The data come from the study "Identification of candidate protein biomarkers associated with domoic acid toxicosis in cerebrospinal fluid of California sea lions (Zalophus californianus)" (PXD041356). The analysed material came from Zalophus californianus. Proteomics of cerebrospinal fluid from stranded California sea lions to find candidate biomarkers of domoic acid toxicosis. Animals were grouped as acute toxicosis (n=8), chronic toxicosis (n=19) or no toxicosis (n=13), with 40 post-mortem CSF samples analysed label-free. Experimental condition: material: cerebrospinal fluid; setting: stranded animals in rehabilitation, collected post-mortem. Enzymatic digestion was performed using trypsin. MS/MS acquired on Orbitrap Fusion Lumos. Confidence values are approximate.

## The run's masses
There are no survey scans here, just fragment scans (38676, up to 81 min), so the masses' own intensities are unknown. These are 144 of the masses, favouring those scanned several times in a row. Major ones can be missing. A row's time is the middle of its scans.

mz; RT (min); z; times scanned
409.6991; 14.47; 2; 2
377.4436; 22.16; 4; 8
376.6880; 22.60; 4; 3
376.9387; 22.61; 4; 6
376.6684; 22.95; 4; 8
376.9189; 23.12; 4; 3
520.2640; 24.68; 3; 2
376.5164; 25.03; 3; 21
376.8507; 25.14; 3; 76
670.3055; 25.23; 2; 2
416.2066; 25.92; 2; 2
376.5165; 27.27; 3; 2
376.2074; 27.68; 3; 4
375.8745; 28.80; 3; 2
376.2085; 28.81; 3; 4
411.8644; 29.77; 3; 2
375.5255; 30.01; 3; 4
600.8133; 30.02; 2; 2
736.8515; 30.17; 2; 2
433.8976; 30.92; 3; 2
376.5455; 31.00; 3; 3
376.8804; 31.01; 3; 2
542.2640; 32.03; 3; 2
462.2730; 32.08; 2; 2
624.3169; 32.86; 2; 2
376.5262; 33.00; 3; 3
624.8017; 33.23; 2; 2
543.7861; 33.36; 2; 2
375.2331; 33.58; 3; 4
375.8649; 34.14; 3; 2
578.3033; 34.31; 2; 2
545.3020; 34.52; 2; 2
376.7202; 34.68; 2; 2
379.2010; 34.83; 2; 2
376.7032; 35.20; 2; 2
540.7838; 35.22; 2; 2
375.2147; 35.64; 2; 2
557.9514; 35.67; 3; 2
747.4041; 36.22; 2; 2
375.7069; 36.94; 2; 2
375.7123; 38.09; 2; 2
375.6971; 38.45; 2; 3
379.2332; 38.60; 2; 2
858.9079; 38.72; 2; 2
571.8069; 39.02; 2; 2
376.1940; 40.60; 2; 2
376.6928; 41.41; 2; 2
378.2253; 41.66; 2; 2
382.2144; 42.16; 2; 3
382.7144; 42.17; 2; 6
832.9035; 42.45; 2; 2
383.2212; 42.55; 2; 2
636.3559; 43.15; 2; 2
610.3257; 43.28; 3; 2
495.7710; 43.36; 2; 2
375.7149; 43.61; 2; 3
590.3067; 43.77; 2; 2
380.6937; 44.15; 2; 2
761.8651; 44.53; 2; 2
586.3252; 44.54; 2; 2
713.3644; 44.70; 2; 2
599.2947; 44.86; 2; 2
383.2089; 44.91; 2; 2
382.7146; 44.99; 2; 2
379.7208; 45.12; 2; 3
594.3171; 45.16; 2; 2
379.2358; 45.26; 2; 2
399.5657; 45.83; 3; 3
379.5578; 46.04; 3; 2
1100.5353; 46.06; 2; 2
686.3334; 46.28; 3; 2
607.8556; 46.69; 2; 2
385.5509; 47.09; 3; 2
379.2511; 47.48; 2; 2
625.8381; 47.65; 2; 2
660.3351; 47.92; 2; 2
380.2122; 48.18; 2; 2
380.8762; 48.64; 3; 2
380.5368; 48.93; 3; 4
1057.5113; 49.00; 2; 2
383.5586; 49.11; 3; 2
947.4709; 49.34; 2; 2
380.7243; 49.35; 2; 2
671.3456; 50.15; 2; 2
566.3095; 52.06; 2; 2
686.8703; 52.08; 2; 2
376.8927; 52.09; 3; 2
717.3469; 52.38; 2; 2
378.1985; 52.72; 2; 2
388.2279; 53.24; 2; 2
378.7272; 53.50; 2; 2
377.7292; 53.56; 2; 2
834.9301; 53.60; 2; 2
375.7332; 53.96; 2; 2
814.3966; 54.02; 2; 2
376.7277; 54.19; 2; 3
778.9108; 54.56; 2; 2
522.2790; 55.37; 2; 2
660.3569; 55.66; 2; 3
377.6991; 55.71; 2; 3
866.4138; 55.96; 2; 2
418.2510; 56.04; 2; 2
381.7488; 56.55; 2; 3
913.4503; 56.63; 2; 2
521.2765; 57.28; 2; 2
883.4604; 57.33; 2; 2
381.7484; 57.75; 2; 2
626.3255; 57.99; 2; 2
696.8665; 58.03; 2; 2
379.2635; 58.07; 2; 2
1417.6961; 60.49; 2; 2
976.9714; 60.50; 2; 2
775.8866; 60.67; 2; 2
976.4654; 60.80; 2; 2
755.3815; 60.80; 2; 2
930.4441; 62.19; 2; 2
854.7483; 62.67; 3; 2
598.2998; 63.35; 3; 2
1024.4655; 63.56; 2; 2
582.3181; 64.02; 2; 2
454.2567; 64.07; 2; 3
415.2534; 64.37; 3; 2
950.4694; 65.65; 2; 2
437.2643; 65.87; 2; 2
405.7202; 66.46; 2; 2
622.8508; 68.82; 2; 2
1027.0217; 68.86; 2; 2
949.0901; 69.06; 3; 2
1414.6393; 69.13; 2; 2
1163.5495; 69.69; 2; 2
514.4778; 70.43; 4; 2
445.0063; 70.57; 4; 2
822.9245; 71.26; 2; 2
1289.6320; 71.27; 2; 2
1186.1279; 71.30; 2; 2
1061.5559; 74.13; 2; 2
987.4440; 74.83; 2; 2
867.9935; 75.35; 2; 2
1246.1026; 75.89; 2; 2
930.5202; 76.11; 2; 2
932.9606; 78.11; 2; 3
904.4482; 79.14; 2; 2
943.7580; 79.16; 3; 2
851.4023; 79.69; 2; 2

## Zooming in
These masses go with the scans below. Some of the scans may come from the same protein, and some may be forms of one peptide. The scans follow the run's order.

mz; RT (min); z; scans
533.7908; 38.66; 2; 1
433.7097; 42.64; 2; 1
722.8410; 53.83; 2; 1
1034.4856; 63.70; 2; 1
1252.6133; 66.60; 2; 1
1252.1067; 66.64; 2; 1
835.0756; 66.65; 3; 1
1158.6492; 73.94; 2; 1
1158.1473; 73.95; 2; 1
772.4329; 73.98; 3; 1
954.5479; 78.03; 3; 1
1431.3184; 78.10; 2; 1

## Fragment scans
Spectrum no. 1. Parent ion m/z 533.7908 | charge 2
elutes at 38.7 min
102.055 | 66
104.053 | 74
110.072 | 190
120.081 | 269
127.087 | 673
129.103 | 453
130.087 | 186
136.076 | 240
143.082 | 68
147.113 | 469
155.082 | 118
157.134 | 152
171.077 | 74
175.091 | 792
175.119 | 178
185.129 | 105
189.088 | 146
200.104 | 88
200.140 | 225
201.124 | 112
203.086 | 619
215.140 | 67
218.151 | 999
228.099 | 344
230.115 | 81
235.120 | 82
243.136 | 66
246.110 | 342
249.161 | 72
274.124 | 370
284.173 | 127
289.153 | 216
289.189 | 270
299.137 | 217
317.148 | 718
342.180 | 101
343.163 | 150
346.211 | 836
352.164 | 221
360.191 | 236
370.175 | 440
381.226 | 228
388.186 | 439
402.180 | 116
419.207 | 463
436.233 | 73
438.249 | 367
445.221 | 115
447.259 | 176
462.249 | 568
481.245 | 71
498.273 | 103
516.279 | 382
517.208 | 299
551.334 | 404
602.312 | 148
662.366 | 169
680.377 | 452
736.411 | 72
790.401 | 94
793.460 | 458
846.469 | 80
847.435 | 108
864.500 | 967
Best match: AMALELGPHK [secure]
Source protein: L-xylulose reductase (DCXR, A0A6J2FQ35)
Labelled peaks:
147.113 → y1
284.173 → y2
381.226 → y3
438.249 → y4
551.334 → y5
680.377 → y6
793.460 → y7
864.500 → y8
498.273 → y9(2+)
203.086 → b2
274.124 → b3
129.103 → y1-H2O
130.087 → y1-NH3
662.366 → y6-H2O
175.091 → a2
102.055 → immonium E
104.053 → immonium M
110.072 → immonium H

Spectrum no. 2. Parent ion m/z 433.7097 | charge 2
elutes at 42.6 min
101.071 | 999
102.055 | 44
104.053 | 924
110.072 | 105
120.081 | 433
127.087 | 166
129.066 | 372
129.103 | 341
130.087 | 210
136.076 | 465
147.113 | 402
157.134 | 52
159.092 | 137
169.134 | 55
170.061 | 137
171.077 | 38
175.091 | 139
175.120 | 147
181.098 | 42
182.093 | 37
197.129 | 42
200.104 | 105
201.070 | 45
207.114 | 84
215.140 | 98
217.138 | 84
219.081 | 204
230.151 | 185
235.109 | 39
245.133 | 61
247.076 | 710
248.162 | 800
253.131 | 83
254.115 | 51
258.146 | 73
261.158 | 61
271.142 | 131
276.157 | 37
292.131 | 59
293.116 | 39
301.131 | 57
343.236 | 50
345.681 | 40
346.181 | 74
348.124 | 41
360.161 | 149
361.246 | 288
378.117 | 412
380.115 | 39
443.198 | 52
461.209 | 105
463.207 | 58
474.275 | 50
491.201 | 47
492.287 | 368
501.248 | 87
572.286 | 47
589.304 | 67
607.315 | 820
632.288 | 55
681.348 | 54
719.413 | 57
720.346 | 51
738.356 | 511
Best match: GAMDMLTK [secure]
Source protein: L-xylulose reductase (DCXR, A0A6J2FQ35)
Labelled peaks:
147.113 → y1
248.162 → y2
361.246 → y3
492.287 → y4
607.315 → y5
738.356 → y6
129.066 → b2
129.103 → y1-H2O
130.087 → y1-NH3
230.151 → y2-H2O
343.236 → y3-H2O
474.275 → y4-H2O
589.304 → y5-H2O
720.346 → y6-H2O
101.071 → a2
197.129 → int(LT-H2O)
215.140 → int(LT)
217.138 → int(ML-CO)
219.081 → int(MD-CO)
245.133 → int(ML)
247.076 → int(MD)
346.181 → int(MLT)
360.161 → int(DML)
378.117 → int(MDM)
461.209 → int(DMLT)
491.201 → int(MDML)
104.053 → immonium M

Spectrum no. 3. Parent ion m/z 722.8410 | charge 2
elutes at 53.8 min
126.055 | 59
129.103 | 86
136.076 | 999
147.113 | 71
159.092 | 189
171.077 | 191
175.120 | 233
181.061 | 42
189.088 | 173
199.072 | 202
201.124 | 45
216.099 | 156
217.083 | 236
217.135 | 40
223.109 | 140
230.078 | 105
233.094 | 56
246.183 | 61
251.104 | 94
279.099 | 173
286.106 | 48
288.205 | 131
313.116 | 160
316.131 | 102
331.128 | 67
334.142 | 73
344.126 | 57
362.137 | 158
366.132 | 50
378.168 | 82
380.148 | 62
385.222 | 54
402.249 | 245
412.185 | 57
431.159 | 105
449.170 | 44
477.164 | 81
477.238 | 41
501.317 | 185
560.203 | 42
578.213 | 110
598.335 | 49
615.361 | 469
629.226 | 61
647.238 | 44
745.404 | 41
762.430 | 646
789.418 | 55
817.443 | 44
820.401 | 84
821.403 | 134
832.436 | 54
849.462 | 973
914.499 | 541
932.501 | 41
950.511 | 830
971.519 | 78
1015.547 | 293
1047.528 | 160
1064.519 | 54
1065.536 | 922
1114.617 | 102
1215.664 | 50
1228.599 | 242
Best match: ESYDTSFNVNLR [secure]
Source protein: L-xylulose reductase (DCXR, A0A6J2FQ35)
Labelled peaks:
175.120 → y1
288.205 → y2
402.249 → y3
501.317 → y4
615.361 → y5
762.430 → y6
849.462 → y7
950.511 → y8
1065.536 → y9
1228.599 → y10
217.083 → b2
380.148 → b3
385.222 → y3-NH3
598.335 → y5-NH3
745.404 → y6-NH3
832.436 → y7-NH3
932.501 → y8-H2O
1047.528 → y9-H2O
199.072 → b2-H2O
362.137 → b3-H2O
477.164 → b4-H2O
578.213 → b5-H2O
189.088 → a2
223.109 → int(SY-CO)
233.094 → int(SY-H2O)
251.104 → int(SY)
279.099 → int(YD)
366.132 → int(SYD)
136.076 → immonium Y

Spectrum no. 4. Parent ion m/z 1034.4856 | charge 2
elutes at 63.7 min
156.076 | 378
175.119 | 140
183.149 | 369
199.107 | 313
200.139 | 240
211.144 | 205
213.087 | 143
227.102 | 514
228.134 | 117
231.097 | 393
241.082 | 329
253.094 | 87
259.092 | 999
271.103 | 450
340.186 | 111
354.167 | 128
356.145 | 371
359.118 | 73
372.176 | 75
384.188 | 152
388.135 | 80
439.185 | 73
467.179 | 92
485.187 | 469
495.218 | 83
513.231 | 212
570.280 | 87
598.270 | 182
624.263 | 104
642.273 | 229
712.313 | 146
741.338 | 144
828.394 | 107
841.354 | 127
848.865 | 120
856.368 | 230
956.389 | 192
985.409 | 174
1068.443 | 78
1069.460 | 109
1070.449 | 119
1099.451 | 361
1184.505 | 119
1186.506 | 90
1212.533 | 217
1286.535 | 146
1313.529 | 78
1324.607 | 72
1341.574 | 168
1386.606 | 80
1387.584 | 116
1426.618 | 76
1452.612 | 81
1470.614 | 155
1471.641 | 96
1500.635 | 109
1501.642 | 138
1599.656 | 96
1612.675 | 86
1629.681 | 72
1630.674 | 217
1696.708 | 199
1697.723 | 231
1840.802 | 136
Best match: NLPIENTTDCLSTMASVCR [favoured]
Source protein: CYFIP-related Rac1 interactor B isoform X2 (CYRIB, A0A6J2D7E8), if the peptide is right
Labelled peaks:
175.119 → y1
1286.535 → y12
1387.584 → y13
1501.642 → y14
1630.674 → y15
1840.802 → y17
228.134 → b2
1612.675 → y15-H2O
200.139 → a2

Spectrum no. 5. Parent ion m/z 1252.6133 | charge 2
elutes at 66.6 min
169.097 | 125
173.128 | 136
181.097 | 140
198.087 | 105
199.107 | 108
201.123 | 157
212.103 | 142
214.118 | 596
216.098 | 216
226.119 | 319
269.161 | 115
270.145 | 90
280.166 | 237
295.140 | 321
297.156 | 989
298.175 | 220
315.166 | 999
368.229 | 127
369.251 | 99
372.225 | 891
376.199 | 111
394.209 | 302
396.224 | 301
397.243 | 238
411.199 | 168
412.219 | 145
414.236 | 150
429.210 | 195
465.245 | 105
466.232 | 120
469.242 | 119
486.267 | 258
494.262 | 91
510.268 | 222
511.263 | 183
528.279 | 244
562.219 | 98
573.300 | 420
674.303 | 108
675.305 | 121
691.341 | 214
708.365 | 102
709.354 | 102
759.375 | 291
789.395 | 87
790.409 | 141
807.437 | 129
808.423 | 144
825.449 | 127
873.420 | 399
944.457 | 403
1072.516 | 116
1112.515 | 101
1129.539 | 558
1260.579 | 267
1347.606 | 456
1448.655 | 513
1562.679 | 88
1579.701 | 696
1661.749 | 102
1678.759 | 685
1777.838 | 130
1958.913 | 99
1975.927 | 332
Best match: VNTVNPTVVMTSMGQANWSNPQK with an M+1 precursor [secure]
Source protein: L-xylulose reductase (DCXR, A0A6J2FQ35)
Labelled peaks:
372.225 → y3
486.267 → y4
573.300 → y5
759.375 → y6
873.420 → y7
944.457 → y8
1072.516 → y9
1129.539 → y10
1260.579 → y11
1347.606 → y12
674.303 → y12(2+)
1448.655 → y13
1579.701 → y14
1678.759 → y15
1777.838 → y16
1975.927 → y18
214.118 → b2
315.166 → b3
414.236 → b4
528.279 → b5
825.449 → b8
469.242 → y4-NH3
1112.515 → y10-NH3
1562.679 → y14-NH3
1661.749 → y15-NH3
1958.913 → y18-NH3
297.156 → b3-H2O
396.224 → b4-H2O
510.268 → b5-H2O
708.365 → b7-H2O
709.354 → b7-NH3
807.437 → b8-H2O
808.423 → b8-NH3
173.128 → int(TV-CO)
181.097 → int(PT-H2O)
198.087 → int(NT-H2O)
199.107 → int(PT)
201.123 → int(TV)
212.103 → int(NP)
216.098 → int(NT)
226.119 → int(PQ)
280.166 → int(PTV-H2O)
298.175 → int(PTV)
397.243 → int(PTVV)
412.219 → int(TVNP)
429.210 → int(NTVN)

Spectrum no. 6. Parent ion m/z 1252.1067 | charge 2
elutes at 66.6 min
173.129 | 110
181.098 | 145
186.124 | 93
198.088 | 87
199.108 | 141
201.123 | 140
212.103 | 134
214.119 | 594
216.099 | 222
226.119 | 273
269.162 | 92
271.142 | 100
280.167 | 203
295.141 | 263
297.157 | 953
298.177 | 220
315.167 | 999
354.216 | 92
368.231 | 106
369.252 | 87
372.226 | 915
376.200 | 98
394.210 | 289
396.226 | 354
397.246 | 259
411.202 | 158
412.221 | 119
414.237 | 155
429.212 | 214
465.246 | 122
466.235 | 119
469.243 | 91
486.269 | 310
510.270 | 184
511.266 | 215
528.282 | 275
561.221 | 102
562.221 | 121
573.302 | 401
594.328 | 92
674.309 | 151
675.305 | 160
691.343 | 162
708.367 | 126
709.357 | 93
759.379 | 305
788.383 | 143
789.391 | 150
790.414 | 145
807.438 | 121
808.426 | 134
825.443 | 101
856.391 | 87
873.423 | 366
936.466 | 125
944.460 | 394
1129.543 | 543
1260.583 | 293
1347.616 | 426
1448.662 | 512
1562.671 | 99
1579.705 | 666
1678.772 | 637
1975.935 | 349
Best match: VNTVNPTVVMTSMGQANWSNPQK [secure]
Source protein: L-xylulose reductase (DCXR, A0A6J2FQ35)
Labelled peaks:
372.226 → y3
486.269 → y4
573.302 → y5
759.379 → y6
873.423 → y7
944.460 → y8
1129.543 → y10
1260.583 → y11
1347.616 → y12
674.309 → y12(2+)
1448.662 → y13
1579.705 → y14
1678.772 → y15
1975.935 → y18
214.119 → b2
315.167 → b3
414.237 → b4
528.282 → b5
825.443 → b8
354.216 → y3-H2O
469.243 → y4-NH3
856.391 → y7-NH3
1562.671 → y14-NH3
297.157 → b3-H2O
396.226 → b4-H2O
510.270 → b5-H2O
708.367 → b7-H2O
709.357 → b7-NH3
807.438 → b8-H2O
808.426 → b8-NH3
186.124 → a2
173.129 → int(TV-CO)
181.098 → int(PT-H2O)
198.088 → int(NT-H2O)
199.108 → int(PT)
201.123 → int(TV)
212.103 → int(NP)
216.099 → int(NT)
226.119 → int(PQ)
280.167 → int(PTV-H2O)
298.177 → int(PTV)
397.246 → int(PTVV)
412.221 → int(TVNP)
429.212 → int(NTVN)

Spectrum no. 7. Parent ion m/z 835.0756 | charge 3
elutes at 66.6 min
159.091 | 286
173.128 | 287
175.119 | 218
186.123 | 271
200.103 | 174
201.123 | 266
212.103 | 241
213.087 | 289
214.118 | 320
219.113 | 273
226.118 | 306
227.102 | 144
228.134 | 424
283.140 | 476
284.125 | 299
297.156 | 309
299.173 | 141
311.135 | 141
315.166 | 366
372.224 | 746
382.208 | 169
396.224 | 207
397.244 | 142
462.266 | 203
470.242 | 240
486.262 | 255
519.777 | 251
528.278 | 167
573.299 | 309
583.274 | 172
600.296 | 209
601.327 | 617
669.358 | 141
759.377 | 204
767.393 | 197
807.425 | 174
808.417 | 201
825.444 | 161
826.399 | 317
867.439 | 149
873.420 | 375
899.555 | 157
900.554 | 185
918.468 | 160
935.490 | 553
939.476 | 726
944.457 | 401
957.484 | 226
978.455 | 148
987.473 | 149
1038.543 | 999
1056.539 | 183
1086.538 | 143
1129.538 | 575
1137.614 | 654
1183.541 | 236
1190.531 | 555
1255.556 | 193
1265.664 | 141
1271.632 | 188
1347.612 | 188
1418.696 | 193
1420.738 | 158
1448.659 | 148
The same neutral mass as scan 6, at another charge and at about the same time. Recurring here: scan 6's y4, y5, y6, y7, y8, y10, y12 and y13.
Best match: VNTVNPTVVMTSMGQANWSNPQK [secure]
Source protein: L-xylulose reductase (DCXR, A0A6J2FQ35)
Labelled peaks:
372.224 → y3
486.262 → y4
573.299 → y5
759.377 → y6
873.420 → y7
944.457 → y8
1129.538 → y10
1347.612 → y12
1448.659 → y13
214.118 → b2
315.166 → b3
528.278 → b5
825.444 → b8
297.156 → b3-H2O
396.224 → b4-H2O
808.417 → b8-NH3
186.123 → a2
397.244 → int(PTVV)
159.091 → immonium W
Probable co-eluting peptide: KVNAEGSVDSVFSQVC[+57.0215]THLDALK, 3+, precursor 835.42. Ions: y8 957.484, b10 987.473, b11 1086.538, y11 1271.632

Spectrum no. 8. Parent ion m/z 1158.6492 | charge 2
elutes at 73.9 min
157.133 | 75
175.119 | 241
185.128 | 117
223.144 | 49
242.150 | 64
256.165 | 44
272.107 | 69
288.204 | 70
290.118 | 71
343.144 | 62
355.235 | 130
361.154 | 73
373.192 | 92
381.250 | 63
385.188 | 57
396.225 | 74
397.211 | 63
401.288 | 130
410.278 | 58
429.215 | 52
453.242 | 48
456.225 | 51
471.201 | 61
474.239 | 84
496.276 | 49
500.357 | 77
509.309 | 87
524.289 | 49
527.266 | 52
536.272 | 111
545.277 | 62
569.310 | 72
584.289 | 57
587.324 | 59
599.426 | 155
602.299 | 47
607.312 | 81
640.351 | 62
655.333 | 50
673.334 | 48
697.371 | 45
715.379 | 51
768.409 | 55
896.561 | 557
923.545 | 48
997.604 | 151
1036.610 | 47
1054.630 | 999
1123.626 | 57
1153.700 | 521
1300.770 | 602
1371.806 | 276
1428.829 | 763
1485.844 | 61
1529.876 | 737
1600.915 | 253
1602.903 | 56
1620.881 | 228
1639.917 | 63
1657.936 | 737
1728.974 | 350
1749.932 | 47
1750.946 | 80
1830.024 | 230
Best match: ALIGMTAGATGAFVGTPAEVVLIR with an M+1 precursor [secure]
Source protein: Mitochondrial 2-oxoglutarate/malate carrier protein (SLC25A11, A0A6J2AXZ1)
Labelled peaks:
175.119 → y1
288.204 → y2
401.288 → y3
500.357 → y4
599.426 → y5
896.561 → y8
997.604 → y9
1054.630 → y10
1153.700 → y11
1300.770 → y12
1371.806 → y13
1428.829 → y14
1529.876 → y15
1600.915 → y16
1657.936 → y17
1728.974 → y18
1830.024 → y19
185.128 → b2
355.235 → b4
587.324 → b6
715.379 → b8
1639.917 → y17-H2O
569.310 → b6-H2O
640.351 → b7-H2O
697.371 → b8-H2O
768.409 → b9-H2O
157.133 → a2
272.107 → int(GMT-H2O)
290.118 → int(GMT)
361.154 → int(GMTA)
397.211 → int(PAEV)
496.276 → int(PAEVV)

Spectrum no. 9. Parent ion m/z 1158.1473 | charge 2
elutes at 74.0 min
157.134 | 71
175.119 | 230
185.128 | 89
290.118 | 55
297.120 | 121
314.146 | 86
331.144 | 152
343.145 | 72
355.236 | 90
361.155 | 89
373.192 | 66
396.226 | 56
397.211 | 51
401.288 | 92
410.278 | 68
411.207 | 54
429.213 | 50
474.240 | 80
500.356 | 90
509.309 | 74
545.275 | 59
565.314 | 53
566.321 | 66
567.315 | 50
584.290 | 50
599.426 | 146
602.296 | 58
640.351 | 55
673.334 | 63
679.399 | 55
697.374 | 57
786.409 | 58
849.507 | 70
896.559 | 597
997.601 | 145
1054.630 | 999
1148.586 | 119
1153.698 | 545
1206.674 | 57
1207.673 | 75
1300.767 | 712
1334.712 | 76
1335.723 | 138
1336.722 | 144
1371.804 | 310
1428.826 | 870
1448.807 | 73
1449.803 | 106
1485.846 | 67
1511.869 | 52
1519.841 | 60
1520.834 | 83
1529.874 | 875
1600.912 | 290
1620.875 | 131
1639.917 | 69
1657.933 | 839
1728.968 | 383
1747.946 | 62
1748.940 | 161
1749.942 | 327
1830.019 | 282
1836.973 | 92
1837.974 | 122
Best match: ALIGMTAGATGAFVGTPAEVVLIR [secure]
Source protein: Mitochondrial 2-oxoglutarate/malate carrier protein (SLC25A11, A0A6J2AXZ1)
Labelled peaks:
175.119 → y1
401.288 → y3
500.356 → y4
599.426 → y5
896.559 → y8
997.601 → y9
1054.630 → y10
1153.698 → y11
1300.767 → y12
1371.804 → y13
1428.826 → y14
1529.874 → y15
1600.912 → y16
1657.933 → y17
1728.968 → y18
1830.019 → y19
185.128 → b2
355.236 → b4
1511.869 → y15-H2O
1639.917 → y17-H2O
640.351 → b7-H2O
697.374 → b8-H2O
157.134 → a2
290.118 → int(GMT)
361.155 → int(GMTA)
397.211 → int(PAEV)

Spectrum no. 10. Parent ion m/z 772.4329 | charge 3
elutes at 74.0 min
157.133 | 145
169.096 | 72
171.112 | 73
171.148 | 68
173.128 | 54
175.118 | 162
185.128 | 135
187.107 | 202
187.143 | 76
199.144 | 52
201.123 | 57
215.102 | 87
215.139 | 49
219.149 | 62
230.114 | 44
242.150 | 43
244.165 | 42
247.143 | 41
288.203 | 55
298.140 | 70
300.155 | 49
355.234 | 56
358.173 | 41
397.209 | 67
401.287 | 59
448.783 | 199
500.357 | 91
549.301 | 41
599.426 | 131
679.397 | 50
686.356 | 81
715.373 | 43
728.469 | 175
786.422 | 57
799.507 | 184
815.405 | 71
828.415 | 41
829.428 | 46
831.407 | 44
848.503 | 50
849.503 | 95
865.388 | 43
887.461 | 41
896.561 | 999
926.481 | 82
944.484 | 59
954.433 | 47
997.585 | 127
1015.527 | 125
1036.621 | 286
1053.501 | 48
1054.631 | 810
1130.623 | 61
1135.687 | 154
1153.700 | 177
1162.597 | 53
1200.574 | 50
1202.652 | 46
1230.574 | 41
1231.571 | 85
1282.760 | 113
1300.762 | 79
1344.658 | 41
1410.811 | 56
Same neutral mass as scan 9, in a different charge state and at about the same time. The peaks in common include that scan's y1, y3, y4, y5, y8, y10, y11 and y12.
Best match: ALIGMTAGATGAFVGTPAEVVLIR [secure]
Source protein: Mitochondrial 2-oxoglutarate/malate carrier protein (SLC25A11, A0A6J2AXZ1)
Labelled peaks:
175.118 → y1
288.203 → y2
401.287 → y3
500.357 → y4
599.426 → y5
728.469 → y6
799.507 → y7
896.561 → y8
448.783 → y8(2+)
1054.631 → y10
1153.700 → y11
1300.762 → y12
185.128 → b2
355.234 → b4
715.373 → b8
786.422 → b9
887.461 → b10
944.484 → b11
1015.527 → b12
1162.597 → b13
1036.621 → y10-H2O
1135.687 → y11-H2O
1282.760 → y12-H2O
1410.811 → y14-H2O
926.481 → b11-H2O
157.133 → a2
169.096 → int(PA)
171.112 → int(IG)
171.148 → int(VV-CO)
199.144 → int(VV)
219.149 → int(FV-CO)
230.114 → int(TAG)
247.143 → int(FV)
298.140 → int(PAE)
300.155 → int(AEV)
397.209 → int(PAEV)

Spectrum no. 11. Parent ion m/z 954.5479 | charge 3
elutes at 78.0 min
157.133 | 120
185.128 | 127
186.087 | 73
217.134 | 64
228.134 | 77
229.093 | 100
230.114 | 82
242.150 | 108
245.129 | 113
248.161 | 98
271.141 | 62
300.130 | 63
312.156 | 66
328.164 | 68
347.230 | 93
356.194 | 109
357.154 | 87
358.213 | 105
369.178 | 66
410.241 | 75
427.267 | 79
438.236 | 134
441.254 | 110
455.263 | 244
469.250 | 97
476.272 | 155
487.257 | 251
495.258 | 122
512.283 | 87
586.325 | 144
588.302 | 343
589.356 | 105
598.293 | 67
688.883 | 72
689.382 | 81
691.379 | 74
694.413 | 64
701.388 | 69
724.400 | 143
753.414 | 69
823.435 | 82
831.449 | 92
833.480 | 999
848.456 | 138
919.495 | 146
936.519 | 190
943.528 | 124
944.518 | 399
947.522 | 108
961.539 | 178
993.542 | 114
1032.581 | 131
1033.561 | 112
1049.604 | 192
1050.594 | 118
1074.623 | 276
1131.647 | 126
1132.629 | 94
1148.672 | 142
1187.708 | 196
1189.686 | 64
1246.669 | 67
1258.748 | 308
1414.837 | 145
Best match: ALGNVGPVDLLVNNAGVALLQPFLEVTK [secure]
Source protein: L-xylulose reductase (DCXR, A0A6J2FQ35)
Labelled peaks:
248.161 → y2
347.230 → y3
476.272 → y4
589.356 → y5
833.480 → y7
961.539 → y8
1074.623 → y9
1187.708 → y10
1258.748 → y11
1414.837 → y13
185.128 → b2
242.150 → b3
356.194 → b4
455.263 → b5
512.283 → b6
823.435 → b9
936.519 → b10
1049.604 → b11
1148.672 → b12
943.528 → y8-H2O
944.518 → y8-NH3
438.236 → b5-NH3
495.258 → b6-NH3
691.379 → b8-NH3
919.495 → b10-NH3
1032.581 → b11-NH3
1131.647 → b12-NH3
157.133 → a2
427.267 → a5
186.087 → int(NA)
217.134 → int(PF-CO)
228.134 → int(AGV)
229.093 → int(NN)
245.129 → int(PF)
271.141 → int(GNV)
300.130 → int(NNA)
312.156 → int(PVD)
328.164 → int(VNN)
357.154 → int(NNAG)
358.213 → int(PFL)
369.178 → int(GPVD)
487.257 → int(PFLE)
586.325 → int(PFLEV)
Probable co-eluting peptide: TQGFTEDAIVFLPQTDK, 2+, precursor 955.48. Ions: b2 230.114, y5 588.302, y6 701.388, y7 848.456, y8 947.522, y11 1246.669

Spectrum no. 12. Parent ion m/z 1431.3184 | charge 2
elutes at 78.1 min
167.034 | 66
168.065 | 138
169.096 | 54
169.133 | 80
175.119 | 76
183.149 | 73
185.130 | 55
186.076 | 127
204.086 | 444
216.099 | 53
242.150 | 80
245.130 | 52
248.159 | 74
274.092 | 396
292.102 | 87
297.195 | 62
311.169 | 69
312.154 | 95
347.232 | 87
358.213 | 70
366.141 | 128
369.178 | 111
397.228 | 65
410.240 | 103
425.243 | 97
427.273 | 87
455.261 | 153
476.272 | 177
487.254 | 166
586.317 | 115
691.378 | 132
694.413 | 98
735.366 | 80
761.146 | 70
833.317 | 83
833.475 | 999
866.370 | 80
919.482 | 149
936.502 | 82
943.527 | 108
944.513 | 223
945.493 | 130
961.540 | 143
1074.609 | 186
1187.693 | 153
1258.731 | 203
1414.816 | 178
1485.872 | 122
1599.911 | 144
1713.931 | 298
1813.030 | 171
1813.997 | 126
The same neutral mass as scan 11, in a different charge state and at about the same time. The peaks in common include scan 11's y3, y4, y7, y8, y9, y10, y11 and y13.
Best match: ALGNVGPVDLLVNNAGVALLQPFLEVTK [secure]
Source protein: L-xylulose reductase (DCXR, A0A6J2FQ35)
Labelled peaks:
248.159 → y2
347.232 → y3
476.272 → y4
833.475 → y7
961.540 → y8
1074.609 → y9
1187.693 → y10
1258.731 → y11
1414.816 → y13
1485.872 → y14
1599.911 → y15
1713.931 → y16
1813.030 → y17
185.130 → b2
242.150 → b3
455.261 → b5
936.502 → b10
943.527 → y8-H2O
944.513 → y8-NH3
691.378 → b8-NH3
919.482 → b10-NH3
245.130 → int(PF)
312.154 → int(PVD)
358.213 → int(PFL)
369.178 → int(GPVD)
487.254 → int(PFLE)

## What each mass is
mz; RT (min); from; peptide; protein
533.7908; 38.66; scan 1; AMALELGPHK; DCXR
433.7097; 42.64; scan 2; GAMDMLTK; DCXR
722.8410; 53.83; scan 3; ESYDTSFNVNLR; DCXR
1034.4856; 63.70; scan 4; NLPIENTTDCLSTMASVCR (uncertain); CYRIB, if the peptide is right
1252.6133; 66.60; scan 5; VNTVNPTVVMTSMGQANWSNPQK with an M+1 precursor; DCXR
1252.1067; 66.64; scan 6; VNTVNPTVVMTSMGQANWSNPQK; DCXR
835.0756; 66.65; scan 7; VNTVNPTVVMTSMGQANWSNPQK; DCXR
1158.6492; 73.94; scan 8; ALIGMTAGATGAFVGTPAEVVLIR with an M+1 precursor; SLC25A11
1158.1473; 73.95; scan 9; ALIGMTAGATGAFVGTPAEVVLIR; SLC25A11
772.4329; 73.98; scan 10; ALIGMTAGATGAFVGTPAEVVLIR; SLC25A11
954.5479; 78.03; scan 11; ALGNVGPVDLLVNNAGVALLQPFLEVTK; DCXR
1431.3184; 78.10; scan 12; ALGNVGPVDLLVNNAGVALLQPFLEVTK; DCXR

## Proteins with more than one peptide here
- Scans 1, 2, 3, 5, 6, 7, 11 and 12: 5 peptides of L-xylulose reductase (DCXR, A0A6J2FQ35). These scans cover residues 70-109, 154-171 and 174-196 of its 244 residues.